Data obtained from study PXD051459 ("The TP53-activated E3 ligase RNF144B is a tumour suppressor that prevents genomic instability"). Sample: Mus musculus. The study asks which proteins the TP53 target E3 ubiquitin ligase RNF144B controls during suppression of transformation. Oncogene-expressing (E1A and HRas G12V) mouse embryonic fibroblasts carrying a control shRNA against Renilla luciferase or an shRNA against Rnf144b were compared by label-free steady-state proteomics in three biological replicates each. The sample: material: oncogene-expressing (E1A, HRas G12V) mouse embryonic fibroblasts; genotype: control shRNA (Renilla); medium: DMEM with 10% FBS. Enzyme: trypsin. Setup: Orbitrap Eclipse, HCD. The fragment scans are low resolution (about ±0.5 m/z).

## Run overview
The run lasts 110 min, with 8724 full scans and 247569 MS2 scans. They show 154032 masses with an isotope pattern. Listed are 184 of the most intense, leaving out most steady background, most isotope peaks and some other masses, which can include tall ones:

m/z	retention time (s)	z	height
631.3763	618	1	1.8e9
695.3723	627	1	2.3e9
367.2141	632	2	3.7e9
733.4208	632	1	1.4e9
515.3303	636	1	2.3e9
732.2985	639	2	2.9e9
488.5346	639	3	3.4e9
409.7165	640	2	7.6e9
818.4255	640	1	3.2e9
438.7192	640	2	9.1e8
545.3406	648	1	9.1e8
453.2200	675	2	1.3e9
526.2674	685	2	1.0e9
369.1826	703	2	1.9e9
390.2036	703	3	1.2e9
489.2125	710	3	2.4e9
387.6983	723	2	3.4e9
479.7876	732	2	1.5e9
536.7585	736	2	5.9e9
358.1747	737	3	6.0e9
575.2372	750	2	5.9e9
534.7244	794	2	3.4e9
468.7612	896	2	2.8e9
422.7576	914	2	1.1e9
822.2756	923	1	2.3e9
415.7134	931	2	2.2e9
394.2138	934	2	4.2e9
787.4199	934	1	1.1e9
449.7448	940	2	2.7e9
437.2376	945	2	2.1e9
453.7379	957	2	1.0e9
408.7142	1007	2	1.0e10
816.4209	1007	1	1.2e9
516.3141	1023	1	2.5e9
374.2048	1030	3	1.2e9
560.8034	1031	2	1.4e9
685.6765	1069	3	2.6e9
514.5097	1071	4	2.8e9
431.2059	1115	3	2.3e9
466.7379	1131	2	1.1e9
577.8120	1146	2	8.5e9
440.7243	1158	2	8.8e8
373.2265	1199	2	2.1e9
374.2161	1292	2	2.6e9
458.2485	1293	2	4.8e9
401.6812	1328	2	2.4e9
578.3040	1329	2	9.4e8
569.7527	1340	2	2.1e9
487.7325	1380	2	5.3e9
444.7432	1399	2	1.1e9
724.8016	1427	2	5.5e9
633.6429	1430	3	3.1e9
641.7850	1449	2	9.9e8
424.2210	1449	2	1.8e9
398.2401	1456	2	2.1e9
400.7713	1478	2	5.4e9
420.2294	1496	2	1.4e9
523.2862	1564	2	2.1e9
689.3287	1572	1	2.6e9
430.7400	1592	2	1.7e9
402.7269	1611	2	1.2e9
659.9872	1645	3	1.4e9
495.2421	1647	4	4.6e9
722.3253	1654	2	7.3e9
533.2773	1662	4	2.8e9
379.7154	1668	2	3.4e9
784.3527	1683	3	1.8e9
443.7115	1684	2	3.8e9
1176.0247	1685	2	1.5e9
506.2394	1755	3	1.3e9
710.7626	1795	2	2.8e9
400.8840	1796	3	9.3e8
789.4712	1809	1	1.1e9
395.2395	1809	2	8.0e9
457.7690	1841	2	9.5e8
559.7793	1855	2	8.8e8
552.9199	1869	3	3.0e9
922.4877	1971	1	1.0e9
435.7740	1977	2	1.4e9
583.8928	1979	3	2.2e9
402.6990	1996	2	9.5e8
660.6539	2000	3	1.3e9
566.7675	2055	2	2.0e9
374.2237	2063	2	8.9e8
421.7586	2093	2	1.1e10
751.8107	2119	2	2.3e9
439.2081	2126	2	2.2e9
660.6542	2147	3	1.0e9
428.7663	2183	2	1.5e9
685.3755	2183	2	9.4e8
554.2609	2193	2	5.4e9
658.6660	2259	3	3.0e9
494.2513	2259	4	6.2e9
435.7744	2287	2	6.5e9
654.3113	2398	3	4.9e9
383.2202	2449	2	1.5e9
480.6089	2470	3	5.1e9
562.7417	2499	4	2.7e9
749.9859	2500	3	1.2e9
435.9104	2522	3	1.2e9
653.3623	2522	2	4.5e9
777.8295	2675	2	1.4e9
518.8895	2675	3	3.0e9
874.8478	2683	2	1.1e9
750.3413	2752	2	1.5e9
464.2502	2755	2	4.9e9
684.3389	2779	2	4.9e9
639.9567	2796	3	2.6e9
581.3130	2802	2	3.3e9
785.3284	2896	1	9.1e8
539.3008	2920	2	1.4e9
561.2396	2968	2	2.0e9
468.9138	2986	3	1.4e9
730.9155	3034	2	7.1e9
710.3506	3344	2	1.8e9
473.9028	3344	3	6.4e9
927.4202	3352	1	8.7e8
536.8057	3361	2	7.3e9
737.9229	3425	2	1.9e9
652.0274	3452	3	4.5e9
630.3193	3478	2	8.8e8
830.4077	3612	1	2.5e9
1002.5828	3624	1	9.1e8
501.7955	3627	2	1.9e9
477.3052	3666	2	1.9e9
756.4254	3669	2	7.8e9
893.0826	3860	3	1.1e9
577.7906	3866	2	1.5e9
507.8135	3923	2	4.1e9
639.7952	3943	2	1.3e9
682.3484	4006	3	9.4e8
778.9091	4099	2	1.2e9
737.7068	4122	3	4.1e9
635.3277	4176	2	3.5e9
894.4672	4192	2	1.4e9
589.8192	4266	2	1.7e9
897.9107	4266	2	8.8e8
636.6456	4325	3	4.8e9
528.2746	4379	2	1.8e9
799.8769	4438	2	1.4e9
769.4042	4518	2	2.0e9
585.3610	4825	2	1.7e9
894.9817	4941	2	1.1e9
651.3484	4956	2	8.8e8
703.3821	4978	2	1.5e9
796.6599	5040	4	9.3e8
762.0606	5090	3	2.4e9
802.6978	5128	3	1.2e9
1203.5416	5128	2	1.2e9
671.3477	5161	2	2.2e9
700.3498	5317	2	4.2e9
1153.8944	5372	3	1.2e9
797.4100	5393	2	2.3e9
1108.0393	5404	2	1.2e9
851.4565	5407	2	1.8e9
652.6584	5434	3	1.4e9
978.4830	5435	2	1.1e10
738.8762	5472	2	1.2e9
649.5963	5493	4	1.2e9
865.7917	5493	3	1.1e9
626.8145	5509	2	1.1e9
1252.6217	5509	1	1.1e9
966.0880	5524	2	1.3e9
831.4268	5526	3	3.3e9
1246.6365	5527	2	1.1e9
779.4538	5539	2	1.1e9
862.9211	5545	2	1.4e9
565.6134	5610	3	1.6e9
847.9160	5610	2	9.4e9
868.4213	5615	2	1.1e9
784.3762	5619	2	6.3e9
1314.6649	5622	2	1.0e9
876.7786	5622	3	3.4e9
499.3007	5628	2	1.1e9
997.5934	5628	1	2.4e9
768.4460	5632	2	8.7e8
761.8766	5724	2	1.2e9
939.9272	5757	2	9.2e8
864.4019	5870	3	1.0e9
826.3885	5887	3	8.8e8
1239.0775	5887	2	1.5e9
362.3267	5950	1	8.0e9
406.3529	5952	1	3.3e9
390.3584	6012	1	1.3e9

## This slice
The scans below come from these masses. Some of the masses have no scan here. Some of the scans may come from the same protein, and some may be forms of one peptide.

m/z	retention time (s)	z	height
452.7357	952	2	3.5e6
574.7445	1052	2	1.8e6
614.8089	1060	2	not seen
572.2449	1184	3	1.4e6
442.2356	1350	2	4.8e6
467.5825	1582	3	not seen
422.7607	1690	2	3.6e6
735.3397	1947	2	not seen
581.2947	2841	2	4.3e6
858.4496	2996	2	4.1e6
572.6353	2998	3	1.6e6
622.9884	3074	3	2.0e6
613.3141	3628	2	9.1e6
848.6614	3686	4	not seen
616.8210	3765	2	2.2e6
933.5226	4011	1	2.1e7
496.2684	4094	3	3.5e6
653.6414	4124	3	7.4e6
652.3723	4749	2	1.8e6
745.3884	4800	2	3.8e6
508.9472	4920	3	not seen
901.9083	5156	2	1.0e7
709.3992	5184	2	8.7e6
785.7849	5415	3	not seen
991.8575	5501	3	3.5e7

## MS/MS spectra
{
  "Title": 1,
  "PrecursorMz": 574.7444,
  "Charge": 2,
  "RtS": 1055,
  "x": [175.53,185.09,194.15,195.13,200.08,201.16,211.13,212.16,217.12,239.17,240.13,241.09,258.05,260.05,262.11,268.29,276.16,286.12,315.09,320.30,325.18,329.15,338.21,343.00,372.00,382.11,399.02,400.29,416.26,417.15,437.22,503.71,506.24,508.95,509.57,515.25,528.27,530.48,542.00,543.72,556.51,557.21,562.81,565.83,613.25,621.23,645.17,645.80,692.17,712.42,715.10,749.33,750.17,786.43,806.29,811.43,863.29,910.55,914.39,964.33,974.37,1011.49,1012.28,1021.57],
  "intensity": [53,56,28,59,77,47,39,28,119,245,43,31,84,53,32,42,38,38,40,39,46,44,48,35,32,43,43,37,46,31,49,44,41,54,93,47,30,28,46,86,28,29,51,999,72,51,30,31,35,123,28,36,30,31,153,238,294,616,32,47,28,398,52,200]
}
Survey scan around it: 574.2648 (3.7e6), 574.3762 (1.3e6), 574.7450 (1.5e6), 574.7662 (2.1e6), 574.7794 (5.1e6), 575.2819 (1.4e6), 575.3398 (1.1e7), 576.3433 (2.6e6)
Annotated peaks: 262.11 y2, 506.24 y4, 621.23 y5, 692.17 y6, 749.33 y7, 806.29 y8, 863.29 y9, 964.33 y10, 185.09 b2, 286.12 b3, 400.29 b5, 528.27 b7, 974.37 b11, 325.18 b4-H2O, 382.11 b5-H2O, 258.05 a3, 315.09 a4, 565.83 precursor-H2O^2
Proposed sequence: [Acetyl]-AATGGGADDESR
Posterior probability: 0.99
Source protein: Ankyrin repeat domain-containing protein 54 (Ankrd54, Q91WK7)

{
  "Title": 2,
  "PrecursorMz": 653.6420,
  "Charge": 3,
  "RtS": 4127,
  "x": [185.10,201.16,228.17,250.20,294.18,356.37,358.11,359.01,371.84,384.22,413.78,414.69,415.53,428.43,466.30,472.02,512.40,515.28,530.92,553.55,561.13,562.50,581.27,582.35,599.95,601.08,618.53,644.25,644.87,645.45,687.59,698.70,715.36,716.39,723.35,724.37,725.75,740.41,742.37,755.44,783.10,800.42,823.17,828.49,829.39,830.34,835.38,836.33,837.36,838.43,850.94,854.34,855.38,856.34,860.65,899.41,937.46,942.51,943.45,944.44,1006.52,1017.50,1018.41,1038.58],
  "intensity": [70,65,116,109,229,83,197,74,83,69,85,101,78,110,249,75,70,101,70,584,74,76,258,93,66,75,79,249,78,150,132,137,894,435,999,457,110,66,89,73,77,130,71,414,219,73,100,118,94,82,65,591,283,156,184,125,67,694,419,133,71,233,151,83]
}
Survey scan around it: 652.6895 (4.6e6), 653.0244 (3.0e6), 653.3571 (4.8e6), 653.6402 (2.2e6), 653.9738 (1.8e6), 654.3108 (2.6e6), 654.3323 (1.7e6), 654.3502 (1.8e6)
Annotated peaks: 294.18 y2, 466.30 y4, 581.27 y5, 723.35 y7, 854.34 y8, 1017.50 y9, 384.22 b3, 515.28 b4, 644.25 b5, 715.36 b6, 358.11 b6^2, 828.49 b7, 414.69 b7^2, 942.51 b8, 472.02 b8^2, 553.55 b9^2, 800.42 a7, 582.35 y5 M+1, 716.39 b6 M+1, 724.37 y7 M+1, 829.39 b7 M+1, 855.38 y8 M+1, 943.45 b8 M+1, 1018.41 y9 M+1
Proposed sequence: RLNMEAINYMAADGDFK
Posterior probability: 0.99
Source protein: Galectin-1 (Lgals1, P16045)

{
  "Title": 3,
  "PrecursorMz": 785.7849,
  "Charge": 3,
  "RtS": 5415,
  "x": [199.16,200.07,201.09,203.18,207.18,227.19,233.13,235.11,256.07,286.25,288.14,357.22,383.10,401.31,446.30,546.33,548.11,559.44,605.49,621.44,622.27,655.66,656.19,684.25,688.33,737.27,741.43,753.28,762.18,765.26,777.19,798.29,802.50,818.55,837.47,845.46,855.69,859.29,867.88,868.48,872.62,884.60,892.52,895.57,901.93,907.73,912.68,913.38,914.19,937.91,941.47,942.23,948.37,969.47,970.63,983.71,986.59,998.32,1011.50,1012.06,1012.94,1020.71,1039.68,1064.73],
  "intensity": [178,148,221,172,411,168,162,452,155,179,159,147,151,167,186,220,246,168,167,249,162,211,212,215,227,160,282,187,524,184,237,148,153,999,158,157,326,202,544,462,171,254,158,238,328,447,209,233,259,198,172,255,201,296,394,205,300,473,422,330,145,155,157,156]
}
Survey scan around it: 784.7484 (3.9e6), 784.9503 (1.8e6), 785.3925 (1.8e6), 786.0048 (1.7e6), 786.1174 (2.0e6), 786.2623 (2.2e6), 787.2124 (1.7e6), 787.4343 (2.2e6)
Annotated peaks: no assignments
Proposed sequence: no confident match

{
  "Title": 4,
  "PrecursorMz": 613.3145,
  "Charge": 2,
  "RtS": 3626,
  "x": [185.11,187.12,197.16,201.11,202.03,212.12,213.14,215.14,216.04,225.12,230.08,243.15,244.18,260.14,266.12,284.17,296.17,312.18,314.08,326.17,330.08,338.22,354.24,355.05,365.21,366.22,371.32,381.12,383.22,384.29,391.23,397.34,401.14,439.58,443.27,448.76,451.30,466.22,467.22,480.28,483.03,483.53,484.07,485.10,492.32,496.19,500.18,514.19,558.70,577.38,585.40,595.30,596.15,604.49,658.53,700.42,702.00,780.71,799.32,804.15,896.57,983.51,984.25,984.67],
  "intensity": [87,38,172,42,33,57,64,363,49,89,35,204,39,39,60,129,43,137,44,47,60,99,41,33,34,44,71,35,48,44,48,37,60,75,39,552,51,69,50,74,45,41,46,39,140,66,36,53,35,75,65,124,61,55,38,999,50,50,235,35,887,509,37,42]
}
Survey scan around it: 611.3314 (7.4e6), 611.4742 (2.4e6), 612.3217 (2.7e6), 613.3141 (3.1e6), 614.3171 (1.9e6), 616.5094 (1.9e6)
Annotated peaks: 338.22 y2, 466.22 y3, 700.42 y5, 799.32 y6, 896.57 y7, 448.76 y7^2, 983.51 y8, 492.32 y8^2, 243.15 b2, 330.08 b3, 225.12 b2-H2O, 312.18 b3-H2O, 215.14 a2, 595.30 b6-H2O or y4-H2O
Proposed sequence: ELSPVSFQYR
Posterior probability: 0.99
Source protein: RWD domain-containing protein 4 (Rwdd4, Q9CPR1)

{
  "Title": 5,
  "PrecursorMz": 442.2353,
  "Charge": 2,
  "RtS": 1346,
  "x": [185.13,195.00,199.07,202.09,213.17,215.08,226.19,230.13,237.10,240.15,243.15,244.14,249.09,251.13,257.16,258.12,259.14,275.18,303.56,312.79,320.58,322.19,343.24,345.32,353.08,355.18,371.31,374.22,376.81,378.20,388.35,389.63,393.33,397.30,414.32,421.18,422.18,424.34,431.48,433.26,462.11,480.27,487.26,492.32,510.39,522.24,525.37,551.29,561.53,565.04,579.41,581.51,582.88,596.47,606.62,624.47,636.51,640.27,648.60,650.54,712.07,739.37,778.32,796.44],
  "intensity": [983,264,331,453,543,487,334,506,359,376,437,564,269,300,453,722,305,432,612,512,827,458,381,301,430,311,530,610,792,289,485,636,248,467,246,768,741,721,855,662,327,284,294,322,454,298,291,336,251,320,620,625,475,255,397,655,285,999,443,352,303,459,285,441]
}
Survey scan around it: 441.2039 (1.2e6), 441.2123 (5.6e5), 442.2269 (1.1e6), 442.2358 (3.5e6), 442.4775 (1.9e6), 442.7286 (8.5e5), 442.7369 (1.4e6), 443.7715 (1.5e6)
Annotated peaks: 397.30 y4, 510.39 y5, 581.51 y6, 796.44 y9, 374.22 b5, 487.26 b6, 624.47 b7, 596.47 a7, 433.26 precursor-H2O^2
Proposed sequence: SGGTALHVAA
Posterior probability: 0.98
Source protein: Protein phosphatase 1 regulatory subunit 12A (Ppp1r12a, Q9DBR7)

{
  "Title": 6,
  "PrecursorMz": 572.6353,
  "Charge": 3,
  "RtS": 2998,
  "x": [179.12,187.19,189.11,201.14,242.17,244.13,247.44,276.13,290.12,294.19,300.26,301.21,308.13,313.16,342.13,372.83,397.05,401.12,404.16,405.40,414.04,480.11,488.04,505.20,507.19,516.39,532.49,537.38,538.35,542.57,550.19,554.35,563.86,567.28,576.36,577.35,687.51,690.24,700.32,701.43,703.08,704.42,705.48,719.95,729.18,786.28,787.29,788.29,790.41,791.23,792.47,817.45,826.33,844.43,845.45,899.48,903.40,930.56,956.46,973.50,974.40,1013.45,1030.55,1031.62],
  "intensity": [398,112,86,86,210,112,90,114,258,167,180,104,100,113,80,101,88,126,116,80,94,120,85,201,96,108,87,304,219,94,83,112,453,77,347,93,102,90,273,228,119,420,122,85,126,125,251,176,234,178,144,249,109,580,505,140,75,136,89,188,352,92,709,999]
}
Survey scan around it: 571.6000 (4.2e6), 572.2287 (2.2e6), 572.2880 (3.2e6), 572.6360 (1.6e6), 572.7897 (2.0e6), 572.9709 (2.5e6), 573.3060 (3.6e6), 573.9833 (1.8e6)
Annotated peaks: 276.13 y2, 505.20 y4, 576.36 y5, 704.42 y6, 817.45 y7, 930.56 y8, 563.86 y10^2, 729.18 y14^2, 189.11 b2, 786.28 b9, 899.48 b10, 242.17 b3-H2O, 313.16 b4-H2O, 687.51 b8 or y6-NH3, 577.35 y5 M+1, 705.48 y6 M+1
Proposed sequence: STAADSGPVLLQAQTTR
Posterior probability: 0.99
Source protein: Transducin beta-like protein 3 (Tbl3, Q8C4J7)

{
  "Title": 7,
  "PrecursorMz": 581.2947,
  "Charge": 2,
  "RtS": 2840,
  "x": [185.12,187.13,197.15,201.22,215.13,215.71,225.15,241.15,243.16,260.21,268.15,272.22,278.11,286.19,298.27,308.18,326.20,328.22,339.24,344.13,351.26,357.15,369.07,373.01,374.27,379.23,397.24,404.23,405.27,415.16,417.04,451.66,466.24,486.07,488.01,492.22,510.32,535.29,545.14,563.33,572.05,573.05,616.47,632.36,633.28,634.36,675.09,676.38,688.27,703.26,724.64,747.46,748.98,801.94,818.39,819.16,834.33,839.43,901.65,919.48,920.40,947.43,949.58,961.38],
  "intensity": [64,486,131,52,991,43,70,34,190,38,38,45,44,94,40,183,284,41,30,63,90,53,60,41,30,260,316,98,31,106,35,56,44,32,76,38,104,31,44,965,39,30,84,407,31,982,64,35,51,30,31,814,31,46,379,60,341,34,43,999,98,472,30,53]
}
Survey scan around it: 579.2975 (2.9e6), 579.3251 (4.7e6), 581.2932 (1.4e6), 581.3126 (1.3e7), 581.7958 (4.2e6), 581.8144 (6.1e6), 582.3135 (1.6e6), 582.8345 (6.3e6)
Annotated peaks: 260.21 y2, 535.29 y4, 632.36 y5, 747.46 y6, 834.33 y7, 947.43 y8, 215.13 b2, 328.22 b3, 415.16 b4, 243.16 y2-NH3, 357.15 y3-H2O, 197.15 b2-H2O, 397.24 b4-H2O, 187.13 a2, 633.28 y5 M+1
Proposed sequence: TLISDPC[Carbamidomethyl]DIK
Posterior probability: 0.99
Source protein: Protein arginine N-methyltransferase 3 (Prmt3, Q922H1)

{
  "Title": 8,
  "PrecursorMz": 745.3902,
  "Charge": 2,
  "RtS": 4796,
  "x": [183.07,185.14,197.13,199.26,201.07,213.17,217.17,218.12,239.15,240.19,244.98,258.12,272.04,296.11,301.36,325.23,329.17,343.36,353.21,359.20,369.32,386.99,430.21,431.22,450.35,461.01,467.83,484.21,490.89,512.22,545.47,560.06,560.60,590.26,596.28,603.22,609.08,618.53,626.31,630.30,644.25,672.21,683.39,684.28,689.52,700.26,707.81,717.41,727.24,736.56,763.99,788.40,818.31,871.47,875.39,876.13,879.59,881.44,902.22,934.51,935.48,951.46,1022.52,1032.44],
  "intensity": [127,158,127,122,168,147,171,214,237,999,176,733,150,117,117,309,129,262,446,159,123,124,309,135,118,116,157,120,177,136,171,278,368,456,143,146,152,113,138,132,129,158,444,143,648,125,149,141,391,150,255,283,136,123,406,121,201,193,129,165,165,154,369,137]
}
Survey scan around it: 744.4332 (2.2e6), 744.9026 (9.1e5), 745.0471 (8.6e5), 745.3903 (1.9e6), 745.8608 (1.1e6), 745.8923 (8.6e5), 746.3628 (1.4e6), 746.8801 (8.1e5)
Annotated peaks: 218.12 y2, 430.21 y4, 590.26 y5, 788.40 y7, 875.39 y8, 1022.52 y9, 560.60 y10^2, 258.12 b3, 201.07 y2-NH3, 240.19 b3-H2O, 353.21 b4-H2O, 450.35 b5-H2O, 736.56 precursor-H2O^2
Proposed sequence: AVSLPFSVVC[Carbamidomethyl]PDAK
Posterior probability: 0.99
Source protein: Progranulin (Grn, P28798)

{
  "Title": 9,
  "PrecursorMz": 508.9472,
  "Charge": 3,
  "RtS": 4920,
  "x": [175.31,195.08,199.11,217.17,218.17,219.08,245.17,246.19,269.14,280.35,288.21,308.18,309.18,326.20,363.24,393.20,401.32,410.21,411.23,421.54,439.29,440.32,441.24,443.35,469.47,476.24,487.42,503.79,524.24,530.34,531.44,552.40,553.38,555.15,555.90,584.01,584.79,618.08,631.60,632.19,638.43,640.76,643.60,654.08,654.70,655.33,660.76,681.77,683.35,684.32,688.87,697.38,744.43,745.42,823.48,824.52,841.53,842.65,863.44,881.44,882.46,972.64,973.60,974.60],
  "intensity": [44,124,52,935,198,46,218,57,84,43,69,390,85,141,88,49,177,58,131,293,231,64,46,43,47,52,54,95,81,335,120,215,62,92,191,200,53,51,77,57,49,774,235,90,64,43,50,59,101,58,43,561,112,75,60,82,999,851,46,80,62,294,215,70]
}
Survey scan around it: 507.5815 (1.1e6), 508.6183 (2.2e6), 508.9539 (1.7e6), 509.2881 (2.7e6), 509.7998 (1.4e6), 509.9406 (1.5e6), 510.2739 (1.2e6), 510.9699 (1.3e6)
Annotated peaks: no assignments
Proposed sequence: no peptide assigned

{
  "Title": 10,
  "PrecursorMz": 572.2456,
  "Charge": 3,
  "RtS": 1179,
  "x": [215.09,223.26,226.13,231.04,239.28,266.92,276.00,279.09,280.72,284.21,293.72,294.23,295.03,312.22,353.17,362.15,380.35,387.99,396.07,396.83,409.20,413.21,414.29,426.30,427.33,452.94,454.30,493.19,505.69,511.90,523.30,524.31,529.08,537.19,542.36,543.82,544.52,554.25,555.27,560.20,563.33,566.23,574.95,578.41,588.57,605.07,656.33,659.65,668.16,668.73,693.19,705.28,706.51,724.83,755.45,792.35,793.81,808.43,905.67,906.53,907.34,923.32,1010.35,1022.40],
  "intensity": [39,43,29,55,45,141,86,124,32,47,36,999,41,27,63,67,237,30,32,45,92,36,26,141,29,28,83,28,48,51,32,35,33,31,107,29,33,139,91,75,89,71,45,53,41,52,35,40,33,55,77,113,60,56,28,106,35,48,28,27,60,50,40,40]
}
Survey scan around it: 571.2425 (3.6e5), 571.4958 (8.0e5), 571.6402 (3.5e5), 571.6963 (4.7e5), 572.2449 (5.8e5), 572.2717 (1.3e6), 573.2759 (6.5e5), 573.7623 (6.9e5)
Annotated peaks: 284.21 y2, 413.21 y3, 542.36 y4, 705.28 y5, 792.35 y6, 907.34 y7, 454.30 y7^2, 1022.40 y8, 511.90 y8^2, 724.83 y12^2, 266.92 b2, 380.35 b3, 693.19 b6, 808.43 b7, 923.32 b8, 1010.35 b9, 505.69 b9^2, 362.15 b3-H2O
Proposed sequence: HELPTDDDSYEEHK
Posterior probability: 0.99
Source protein: E3 ubiquitin-protein ligase RNF181 (Rnf181, Q9CY62)

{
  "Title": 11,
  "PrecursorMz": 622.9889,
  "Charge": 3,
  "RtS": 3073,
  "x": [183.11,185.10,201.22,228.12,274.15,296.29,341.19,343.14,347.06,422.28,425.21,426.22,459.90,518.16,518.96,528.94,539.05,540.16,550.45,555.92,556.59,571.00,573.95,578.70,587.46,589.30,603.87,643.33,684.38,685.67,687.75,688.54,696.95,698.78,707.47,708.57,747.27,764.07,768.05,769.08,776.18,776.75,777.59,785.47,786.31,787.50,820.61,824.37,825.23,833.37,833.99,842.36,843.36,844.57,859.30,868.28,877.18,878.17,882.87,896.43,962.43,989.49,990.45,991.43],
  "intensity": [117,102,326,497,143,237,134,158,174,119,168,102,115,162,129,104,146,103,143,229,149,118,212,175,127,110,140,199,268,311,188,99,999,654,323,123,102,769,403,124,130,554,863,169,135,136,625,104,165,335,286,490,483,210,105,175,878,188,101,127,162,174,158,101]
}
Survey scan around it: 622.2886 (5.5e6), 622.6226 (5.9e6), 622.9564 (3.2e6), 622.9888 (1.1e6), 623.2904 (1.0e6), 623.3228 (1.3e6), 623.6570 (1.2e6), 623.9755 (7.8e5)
Annotated peaks: 274.15 y2, 587.46 y5, 747.27 y6, 962.43 y8, 550.45 y9^2, 578.70 y10^2, 643.33 y11^2, 707.47 y12^2, 764.07 y13^2, 820.61 y14^2, 877.18 y15^2, 228.12 b2, 341.19 b3
Proposed sequence: LNILQEGHSQC[Carbamidomethyl]LEAVR
Posterior probability: 0.99
Source protein: Ankyrin repeat domain-containing protein 54 (Ankrd54, Q91WK7)

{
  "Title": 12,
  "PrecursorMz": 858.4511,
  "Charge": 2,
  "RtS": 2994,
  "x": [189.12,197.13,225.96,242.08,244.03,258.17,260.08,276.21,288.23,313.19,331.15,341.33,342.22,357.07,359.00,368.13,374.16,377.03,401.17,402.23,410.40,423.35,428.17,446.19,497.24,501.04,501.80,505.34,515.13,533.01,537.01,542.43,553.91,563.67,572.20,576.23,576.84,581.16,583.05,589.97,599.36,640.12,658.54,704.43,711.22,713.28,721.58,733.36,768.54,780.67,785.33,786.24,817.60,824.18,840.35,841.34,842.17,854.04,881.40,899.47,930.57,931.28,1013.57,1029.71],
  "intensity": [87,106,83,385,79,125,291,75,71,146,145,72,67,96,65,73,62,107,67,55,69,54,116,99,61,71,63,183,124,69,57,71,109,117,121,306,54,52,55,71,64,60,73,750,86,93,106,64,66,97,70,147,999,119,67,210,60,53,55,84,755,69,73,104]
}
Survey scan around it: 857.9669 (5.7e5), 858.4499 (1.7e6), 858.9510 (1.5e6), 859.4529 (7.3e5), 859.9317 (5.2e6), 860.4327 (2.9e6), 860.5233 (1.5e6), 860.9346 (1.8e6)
The same neutral mass as scan 6, at another charge and at about the same time. Recurring here: scan 6's b9, b10, y2, y4, y5, y6, y7 and y8.
Annotated peaks: 276.21 y2, 377.03 y3, 505.34 y4, 576.23 y5, 704.43 y6, 817.60 y7, 930.57 y8, 1029.71 y9, 189.12 b2, 260.08 b3, 331.15 b4, 446.19 b5, 786.24 b9, 899.47 b10, 258.17 y2-H2O, 242.08 b3-H2O, 313.19 b4-H2O, 428.17 b5-H2O, 515.13 b6-H2O, 572.20 b7-H2O, 881.40 b10-H2O
Proposed sequence: STAADSGPVLLQAQTTR
Posterior probability: 0.99
Source protein: Transducin beta-like protein 3 (Tbl3, Q8C4J7)

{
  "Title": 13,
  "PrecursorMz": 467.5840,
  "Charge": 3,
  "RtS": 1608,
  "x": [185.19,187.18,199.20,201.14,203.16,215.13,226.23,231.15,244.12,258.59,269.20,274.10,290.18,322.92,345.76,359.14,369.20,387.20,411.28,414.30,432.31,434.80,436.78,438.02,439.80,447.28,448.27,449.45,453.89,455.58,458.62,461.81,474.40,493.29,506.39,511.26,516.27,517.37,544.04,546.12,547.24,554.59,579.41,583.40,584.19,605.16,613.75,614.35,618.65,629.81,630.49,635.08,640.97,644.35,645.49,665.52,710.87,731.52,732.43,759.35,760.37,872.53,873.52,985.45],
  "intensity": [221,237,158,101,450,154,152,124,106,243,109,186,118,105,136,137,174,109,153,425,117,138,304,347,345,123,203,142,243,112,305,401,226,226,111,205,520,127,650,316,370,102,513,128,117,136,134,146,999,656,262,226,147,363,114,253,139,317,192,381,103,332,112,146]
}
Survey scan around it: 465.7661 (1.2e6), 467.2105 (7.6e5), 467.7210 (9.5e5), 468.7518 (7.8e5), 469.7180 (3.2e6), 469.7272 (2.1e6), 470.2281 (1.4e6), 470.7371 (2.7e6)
Annotated peaks: 290.18 y2, 516.27 y4, 644.35 y5, 322.92 y5^2, 759.35 y6, 872.53 y7, 436.78 y7^2, 985.45 y8, 493.29 y8^2, 544.04 y9^2, 579.41 y10^2, 629.81 y11^2, 665.52 y12^2, 244.12 b3, 613.75 b12^2, 226.23 b3-H2O, 461.81 precursor-H2O^3, 517.37 y4 M+1, 645.49 y5 M+1, 760.37 y6 M+1, 873.52 y7 M+1
Proposed sequence: AATATILDKPEDR
Posterior probability: 0.99
Source protein: D-dopachrome decarboxylase (Ddt, O35215)

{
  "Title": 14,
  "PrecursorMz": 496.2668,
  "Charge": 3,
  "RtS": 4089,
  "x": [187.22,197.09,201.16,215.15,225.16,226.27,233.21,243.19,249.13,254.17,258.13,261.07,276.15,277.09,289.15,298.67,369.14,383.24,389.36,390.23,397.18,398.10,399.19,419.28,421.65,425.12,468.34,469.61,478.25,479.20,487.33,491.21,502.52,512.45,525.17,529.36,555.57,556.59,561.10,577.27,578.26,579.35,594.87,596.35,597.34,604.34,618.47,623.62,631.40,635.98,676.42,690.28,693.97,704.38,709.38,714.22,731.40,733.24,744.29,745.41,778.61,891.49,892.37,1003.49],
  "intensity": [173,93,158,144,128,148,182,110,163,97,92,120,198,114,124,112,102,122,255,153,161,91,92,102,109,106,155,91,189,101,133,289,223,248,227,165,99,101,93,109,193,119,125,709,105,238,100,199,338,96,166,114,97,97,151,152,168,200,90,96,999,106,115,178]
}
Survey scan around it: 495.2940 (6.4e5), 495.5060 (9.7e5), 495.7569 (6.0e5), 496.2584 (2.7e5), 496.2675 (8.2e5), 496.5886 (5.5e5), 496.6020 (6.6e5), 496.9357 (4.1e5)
Annotated peaks: 276.15 y2, 389.36 y3, 502.52 y4, 631.40 y5, 778.61 y6, 891.49 y7, 225.16 b2, 397.18 b4, 525.17 b5, 298.67 b6^2, 709.38 b7, 197.09 a2, 596.35 b6 or y10^2
Proposed sequence: SHATQAIFEILEK
Posterior probability: 0.99
Source protein: Bifunctional phosphoribosylaminoimidazole carboxylase/phosphoribosylaminoimidazole succinocarboxamide synthetase (Paics, Q9DCL9)

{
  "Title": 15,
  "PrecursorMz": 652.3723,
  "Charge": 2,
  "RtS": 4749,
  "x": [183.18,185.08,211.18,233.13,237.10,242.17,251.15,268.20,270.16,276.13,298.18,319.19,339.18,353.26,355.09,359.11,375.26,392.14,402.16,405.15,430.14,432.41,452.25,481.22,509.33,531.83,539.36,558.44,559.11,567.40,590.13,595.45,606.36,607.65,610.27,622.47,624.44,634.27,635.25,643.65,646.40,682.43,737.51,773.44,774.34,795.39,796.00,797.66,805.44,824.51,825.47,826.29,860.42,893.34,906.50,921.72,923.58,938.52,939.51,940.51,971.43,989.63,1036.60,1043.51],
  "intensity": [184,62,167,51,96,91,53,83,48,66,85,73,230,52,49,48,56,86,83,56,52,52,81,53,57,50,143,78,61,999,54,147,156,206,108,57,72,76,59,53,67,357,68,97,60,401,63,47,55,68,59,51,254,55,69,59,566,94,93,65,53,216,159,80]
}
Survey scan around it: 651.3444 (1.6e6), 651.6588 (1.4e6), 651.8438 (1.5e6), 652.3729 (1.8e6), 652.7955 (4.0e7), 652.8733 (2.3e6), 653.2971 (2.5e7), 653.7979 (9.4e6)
Annotated peaks: 319.19 y3, 432.41 y4, 595.45 y5, 682.43 y6, 795.39 y7, 923.58 y8, 1036.60 y9, 567.40 y10^2, 268.20 b3, 509.33 b5, 622.47 b6, 906.50 y8-NH3, 353.26 a4
Proposed sequence: GLPLQLSYLGSR
Posterior probability: 0.99
Source protein: Testis-expressed protein 10 (Tex10, Q3URQ0)

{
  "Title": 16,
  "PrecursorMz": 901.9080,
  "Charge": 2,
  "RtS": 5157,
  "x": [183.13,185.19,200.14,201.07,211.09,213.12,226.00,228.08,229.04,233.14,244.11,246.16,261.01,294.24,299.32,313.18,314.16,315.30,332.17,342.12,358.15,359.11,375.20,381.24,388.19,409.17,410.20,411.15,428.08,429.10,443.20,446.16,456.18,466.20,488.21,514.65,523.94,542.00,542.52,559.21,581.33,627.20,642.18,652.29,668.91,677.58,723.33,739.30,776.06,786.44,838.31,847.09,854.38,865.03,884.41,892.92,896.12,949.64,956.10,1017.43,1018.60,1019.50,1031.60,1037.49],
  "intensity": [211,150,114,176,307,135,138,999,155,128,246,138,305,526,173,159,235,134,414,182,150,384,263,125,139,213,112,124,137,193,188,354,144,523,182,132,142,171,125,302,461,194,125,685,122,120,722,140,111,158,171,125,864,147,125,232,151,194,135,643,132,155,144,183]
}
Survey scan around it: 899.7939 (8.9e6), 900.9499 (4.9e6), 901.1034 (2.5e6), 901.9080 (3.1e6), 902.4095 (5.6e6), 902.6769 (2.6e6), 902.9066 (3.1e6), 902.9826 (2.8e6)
Compared with scan 2, this peptide measures about 156.10 Da lighter. Shared peaks include scan 2's y2, y4, y5, y7, y8 and y9. Moved by the same mass: scan 2's b3 to 228.08 (b2 here), b4 to 359.11 (b3 here), b5 to 488.21 (b4 here), b6 to 559.21 (b5 here), b8 to 786.44 (b7 here).
Annotated peaks: 294.24 y2, 409.17 y3, 466.20 y4, 581.33 y5, 652.29 y6, 723.33 y7, 854.38 y8, 1017.43 y9, 228.08 b2, 359.11 b3, 488.21 b4, 559.21 b5, 786.44 b7, 211.09 b2-NH3, 342.12 b3-NH3, 200.14 a2, 892.92 precursor-H2O^2, 1018.60 y9 M+1
Proposed sequence: LNMEAINYMAADGDFK
Posterior probability: 0.99
Source protein: Galectin-1 (Lgals1, P16045)

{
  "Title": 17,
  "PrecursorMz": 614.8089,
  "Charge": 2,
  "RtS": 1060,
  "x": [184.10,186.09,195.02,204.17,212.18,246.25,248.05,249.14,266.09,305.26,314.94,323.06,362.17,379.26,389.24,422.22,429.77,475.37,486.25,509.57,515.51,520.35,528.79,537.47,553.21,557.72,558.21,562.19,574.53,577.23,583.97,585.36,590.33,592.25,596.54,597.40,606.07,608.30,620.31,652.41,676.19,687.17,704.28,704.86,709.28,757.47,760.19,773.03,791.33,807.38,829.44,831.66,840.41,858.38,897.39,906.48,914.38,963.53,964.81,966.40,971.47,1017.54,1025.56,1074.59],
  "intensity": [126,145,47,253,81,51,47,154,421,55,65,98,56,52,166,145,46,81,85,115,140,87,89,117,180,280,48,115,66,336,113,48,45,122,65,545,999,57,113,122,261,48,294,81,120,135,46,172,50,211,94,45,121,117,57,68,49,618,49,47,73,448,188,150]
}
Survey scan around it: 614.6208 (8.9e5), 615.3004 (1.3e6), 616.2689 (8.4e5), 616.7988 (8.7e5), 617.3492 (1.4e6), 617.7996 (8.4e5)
Annotated peaks: 246.25 y2, 620.31 y5, 757.47 y6, 379.26 y6^2, 858.38 y7, 429.77 y7^2, 971.47 y8, 486.25 y8^2, 840.41 y7-H2O, 592.25 b5-NH3, 966.40 b8-NH3, 606.07 precursor-H2O^2
Proposed sequence: QELTHC[Carbamidomethyl]TLAR
Posterior probability: 0.98
Source protein: Transducin beta-like protein 3 (Tbl3, Q8C4J7)

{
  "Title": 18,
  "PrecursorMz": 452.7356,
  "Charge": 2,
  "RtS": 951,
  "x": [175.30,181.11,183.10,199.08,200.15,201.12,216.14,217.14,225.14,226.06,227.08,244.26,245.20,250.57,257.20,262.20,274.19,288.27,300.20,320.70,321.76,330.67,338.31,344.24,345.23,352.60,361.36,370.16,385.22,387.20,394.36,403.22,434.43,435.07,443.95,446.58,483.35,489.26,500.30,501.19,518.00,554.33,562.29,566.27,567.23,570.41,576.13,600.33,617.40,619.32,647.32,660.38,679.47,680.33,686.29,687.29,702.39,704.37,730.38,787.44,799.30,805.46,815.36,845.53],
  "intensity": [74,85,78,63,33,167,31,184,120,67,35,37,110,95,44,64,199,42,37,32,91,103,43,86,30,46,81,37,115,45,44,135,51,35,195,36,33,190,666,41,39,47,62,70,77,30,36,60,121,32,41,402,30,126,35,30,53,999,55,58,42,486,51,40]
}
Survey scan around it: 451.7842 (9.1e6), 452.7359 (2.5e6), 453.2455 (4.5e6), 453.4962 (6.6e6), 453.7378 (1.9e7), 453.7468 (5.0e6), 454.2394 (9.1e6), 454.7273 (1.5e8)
Annotated peaks: 175.30 y1, 361.36 y2, 489.26 y3, 617.40 y4, 704.37 y5, 805.46 y6, 403.22 y6^2, 201.12 b2, 288.27 b3, 730.38 b6, 600.33 y4-NH3, 787.44 y6-H2O, 183.10 b2-H2O, 443.95 precursor-H2O^2
Proposed sequence: VTSQQWR
Posterior probability: 0.95
Source protein: Testis-expressed protein 10 (Tex10, Q3URQ0)

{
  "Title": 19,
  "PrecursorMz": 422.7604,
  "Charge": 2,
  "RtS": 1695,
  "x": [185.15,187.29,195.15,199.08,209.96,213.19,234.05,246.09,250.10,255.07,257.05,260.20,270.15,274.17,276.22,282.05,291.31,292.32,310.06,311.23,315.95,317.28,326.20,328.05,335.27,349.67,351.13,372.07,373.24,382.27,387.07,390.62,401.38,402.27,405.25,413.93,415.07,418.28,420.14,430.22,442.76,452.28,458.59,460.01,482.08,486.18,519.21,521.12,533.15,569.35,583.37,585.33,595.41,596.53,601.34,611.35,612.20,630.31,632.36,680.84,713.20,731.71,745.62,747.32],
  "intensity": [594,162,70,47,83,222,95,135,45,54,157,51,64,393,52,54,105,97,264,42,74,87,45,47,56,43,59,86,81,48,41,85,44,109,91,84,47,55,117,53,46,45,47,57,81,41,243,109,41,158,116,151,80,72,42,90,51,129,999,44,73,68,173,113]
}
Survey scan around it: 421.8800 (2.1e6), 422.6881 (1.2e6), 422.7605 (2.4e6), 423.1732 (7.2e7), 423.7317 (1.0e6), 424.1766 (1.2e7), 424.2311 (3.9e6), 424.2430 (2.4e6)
Annotated peaks: 234.05 y2, 291.31 y3, 420.14 y4, 519.21 y5, 632.36 y6, 745.62 y7, 213.19 b2, 326.20 b3, 611.35 b6, 274.17 y3-NH3, 402.27 y4-H2O, 195.15 b2-H2O, 185.15 a2, 413.93 precursor-H2O^2
Proposed sequence: VILVEGSK
Posterior probability: 0.90
Source protein: Protoporphyrinogen oxidase (Ppox, P51175)

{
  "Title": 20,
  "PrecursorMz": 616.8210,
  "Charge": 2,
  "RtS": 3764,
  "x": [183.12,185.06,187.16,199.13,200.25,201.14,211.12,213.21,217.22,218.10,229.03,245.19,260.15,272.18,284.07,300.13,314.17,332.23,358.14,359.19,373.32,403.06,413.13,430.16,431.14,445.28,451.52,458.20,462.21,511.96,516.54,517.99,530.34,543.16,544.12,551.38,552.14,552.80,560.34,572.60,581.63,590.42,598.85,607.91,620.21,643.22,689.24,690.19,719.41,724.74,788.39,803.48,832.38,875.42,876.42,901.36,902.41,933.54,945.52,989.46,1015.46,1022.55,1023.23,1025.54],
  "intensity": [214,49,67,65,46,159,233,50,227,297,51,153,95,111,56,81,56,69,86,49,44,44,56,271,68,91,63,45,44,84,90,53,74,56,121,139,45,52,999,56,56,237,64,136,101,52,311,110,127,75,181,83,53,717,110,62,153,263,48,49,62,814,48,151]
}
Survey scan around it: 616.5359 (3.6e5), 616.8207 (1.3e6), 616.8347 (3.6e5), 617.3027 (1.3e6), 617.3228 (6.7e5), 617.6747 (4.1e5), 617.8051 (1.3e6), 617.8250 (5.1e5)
Compared with scan 8, the neutral mass is about 257.14 Da lighter. Recurring here: scan 8's y2, y4, y7, y8, y9 and y10^2.
Annotated peaks: 218.10 y2, 430.16 y4, 689.24 y6, 788.39 y7, 875.42 y8, 1022.55 y9, 511.96 y9^2, 560.34 y10^2, 211.12 b2, 358.14 b3, 445.28 b4, 643.22 b6, 803.48 b7, 1015.46 b9, 201.14 y2-NH3, 413.13 y4-NH3, 551.38 y10-H2O^2, 183.12 a2, 607.91 precursor-H2O^2, 431.14 y4 M+1, 690.19 y6 M+1, 876.42 y8 M+1
Proposed sequence: LPFSVVC[Carbamidomethyl]PDAK
Posterior probability: 0.99
Source protein: Progranulin (Grn, P28798)

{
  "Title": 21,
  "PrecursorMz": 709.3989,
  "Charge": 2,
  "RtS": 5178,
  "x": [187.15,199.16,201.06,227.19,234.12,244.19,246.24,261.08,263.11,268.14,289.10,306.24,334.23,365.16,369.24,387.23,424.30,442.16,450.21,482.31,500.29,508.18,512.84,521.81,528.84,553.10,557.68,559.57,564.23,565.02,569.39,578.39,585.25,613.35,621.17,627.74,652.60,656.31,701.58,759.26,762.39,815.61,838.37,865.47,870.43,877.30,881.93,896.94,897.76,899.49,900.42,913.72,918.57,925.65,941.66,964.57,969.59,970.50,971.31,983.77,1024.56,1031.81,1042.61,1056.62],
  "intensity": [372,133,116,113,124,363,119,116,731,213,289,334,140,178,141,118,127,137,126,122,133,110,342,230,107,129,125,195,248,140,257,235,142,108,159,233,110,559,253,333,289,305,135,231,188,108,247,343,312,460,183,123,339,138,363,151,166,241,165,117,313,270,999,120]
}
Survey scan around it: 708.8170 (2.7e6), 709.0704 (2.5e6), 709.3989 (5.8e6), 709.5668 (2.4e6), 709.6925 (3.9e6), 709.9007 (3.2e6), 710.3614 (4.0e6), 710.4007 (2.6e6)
Annotated peaks: 263.11 y2, 762.39 y7, 918.57 y8, 1031.81 y9, 187.15 b2, 387.23 b4, 500.29 b5, 656.31 b6, 941.66 b9, 1042.61 b10, 268.14 b3-H2O, 369.24 b4-H2O, 482.31 b5-H2O, 1024.56 b10-H2O
Proposed sequence: VSVTIRPGMTLLM
Posterior probability: 0.99
Source protein: D-dopachrome decarboxylase (Ddt, O35215)

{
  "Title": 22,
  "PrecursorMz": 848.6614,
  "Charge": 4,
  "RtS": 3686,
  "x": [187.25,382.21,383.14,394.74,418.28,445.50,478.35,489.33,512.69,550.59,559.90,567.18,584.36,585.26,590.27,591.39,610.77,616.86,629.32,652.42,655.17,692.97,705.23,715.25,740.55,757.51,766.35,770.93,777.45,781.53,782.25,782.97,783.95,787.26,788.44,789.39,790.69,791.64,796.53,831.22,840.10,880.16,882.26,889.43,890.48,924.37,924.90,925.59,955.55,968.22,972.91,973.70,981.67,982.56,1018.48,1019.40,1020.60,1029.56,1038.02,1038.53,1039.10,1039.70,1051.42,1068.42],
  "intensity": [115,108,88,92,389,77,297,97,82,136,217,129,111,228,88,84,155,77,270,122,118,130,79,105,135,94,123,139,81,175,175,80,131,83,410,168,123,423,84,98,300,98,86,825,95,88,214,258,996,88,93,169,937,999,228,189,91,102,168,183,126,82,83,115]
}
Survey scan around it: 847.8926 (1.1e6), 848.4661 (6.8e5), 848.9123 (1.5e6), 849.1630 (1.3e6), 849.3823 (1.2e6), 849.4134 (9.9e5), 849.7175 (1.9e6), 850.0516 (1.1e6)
Annotated peaks: 418.28 y4, 489.33 y5, 590.27 y6, 788.44 y8, 394.74 y8^2, 889.43 y9, 445.50 y9^2, 1018.48 y10, 705.23 b12^2, 740.55 b13^2, 924.90 b17^2, 616.86 b17^3, 981.67 b18^2, 1038.02 b19^2, 789.39 y8 M+1, 890.48 y9 M+1
Proposed sequence: EQFMENHHPGNSATPVANIISVETPTTAPSSK
Posterior probability: 0.90
Source protein: RWD domain-containing protein 4 (Rwdd4, Q9CPR1)

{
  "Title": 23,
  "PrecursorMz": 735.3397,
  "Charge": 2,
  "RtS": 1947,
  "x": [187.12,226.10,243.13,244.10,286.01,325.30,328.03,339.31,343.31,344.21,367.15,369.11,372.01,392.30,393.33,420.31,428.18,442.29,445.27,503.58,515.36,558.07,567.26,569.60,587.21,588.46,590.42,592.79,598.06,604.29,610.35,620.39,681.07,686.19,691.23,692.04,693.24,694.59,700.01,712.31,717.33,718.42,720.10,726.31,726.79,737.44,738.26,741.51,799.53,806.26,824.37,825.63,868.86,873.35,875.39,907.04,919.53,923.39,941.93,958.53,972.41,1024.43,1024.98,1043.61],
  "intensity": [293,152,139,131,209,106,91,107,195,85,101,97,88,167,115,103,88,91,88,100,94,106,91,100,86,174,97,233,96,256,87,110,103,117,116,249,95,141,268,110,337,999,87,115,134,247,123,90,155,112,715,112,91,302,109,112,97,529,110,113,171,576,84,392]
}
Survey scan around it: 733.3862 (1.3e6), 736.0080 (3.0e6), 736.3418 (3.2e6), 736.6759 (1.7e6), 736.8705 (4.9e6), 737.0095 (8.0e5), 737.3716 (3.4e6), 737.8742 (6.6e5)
Annotated peaks: 737.44 y6, 824.37 y7, 923.39 y8, 1024.43 y9, 592.79 y10^2, 692.04 y12^2, 187.12 b2, 428.18 b4-H2O, 726.31 precursor-H2O^2, 738.26 y6 M+1
Proposed sequence: SVVC[Carbamidomethyl]TVSSDC[Carbamidomethyl]TVR
Posterior probability: 0.95
Source protein: F-box and WD-40 domain protein 17 (Fbxw17, Q8CFE8)

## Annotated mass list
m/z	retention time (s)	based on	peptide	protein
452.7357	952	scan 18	VTSQQWR	Tex10
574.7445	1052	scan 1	[Acetyl]-AATGGGADDESR	Ankrd54
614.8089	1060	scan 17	QELTHC[Carbamidomethyl]TLAR	Tbl3
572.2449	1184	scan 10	HELPTDDDSYEEHK	Rnf181
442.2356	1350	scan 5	SGGTALHVAA	Ppp1r12a
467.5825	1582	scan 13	AATATILDKPEDR	Ddt
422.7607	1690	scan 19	VILVEGSK	Ppox
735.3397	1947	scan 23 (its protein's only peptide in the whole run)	SVVC[Carbamidomethyl]TVSSDC[Carbamidomethyl]TVR	Fbxw17 (rests on one peptide)
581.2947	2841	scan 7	TLISDPC[Carbamidomethyl]DIK	Prmt3
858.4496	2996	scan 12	STAADSGPVLLQAQTTR	Tbl3
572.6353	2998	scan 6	STAADSGPVLLQAQTTR	Tbl3
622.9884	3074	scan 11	LNILQEGHSQC[Carbamidomethyl]LEAVR	Ankrd54
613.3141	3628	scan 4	ELSPVSFQYR	Rwdd4
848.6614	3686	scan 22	EQFMENHHPGNSATPVANIISVETPTTAPSSK	Rwdd4
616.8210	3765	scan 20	LPFSVVC[Carbamidomethyl]PDAK	Grn
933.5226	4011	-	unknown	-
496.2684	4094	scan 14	SHATQAIFEILEK	Paics
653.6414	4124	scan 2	RLNMEAINYMAADGDFK	Lgals1
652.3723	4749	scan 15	GLPLQLSYLGSR	Tex10
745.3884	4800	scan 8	AVSLPFSVVC[Carbamidomethyl]PDAK	Grn
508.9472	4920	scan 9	unknown	-
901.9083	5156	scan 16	LNMEAINYMAADGDFK	Lgals1
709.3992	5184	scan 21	VSVTIRPGMTLLM	Ddt
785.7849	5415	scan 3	unknown	-
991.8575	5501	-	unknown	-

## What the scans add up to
- Scans 1 and 11: 2 peptides of Ankyrin repeat domain-containing protein 54 (Ankrd54, Q91WK7). These scans cover residues 2-13 and 219-234 of its 299 residues.
- Scans 2 and 16: 2 peptides of Galectin-1 (Lgals1, P16045). These scans cover residues 112-128 of its 135 residues.
- Scans 4 and 22: 2 peptides of RWD domain-containing protein 4 (Rwdd4, Q9CPR1). These scans cover residues 26-35 and 109-140 of its 188 residues.
- Scans 6, 12 and 17: 2 peptides of Transducin beta-like protein 3 (Tbl3, Q8C4J7). These scans cover residues 293-302 and 459-475 of its 801 residues.
- Scans 8 and 20: 2 peptides of Progranulin (Grn, P28798). These scans cover residues 198-211 of its 589 residues.
- Scans 13 and 21: 2 peptides of D-dopachrome decarboxylase (Ddt, O35215). These scans cover residues 25-50 of its 118 residues.
- Scans 15 and 18: 2 peptides of Testis-expressed protein 10 (Tex10, Q3URQ0). These scans cover residues 218-224 and 553-564 of its 928 residues.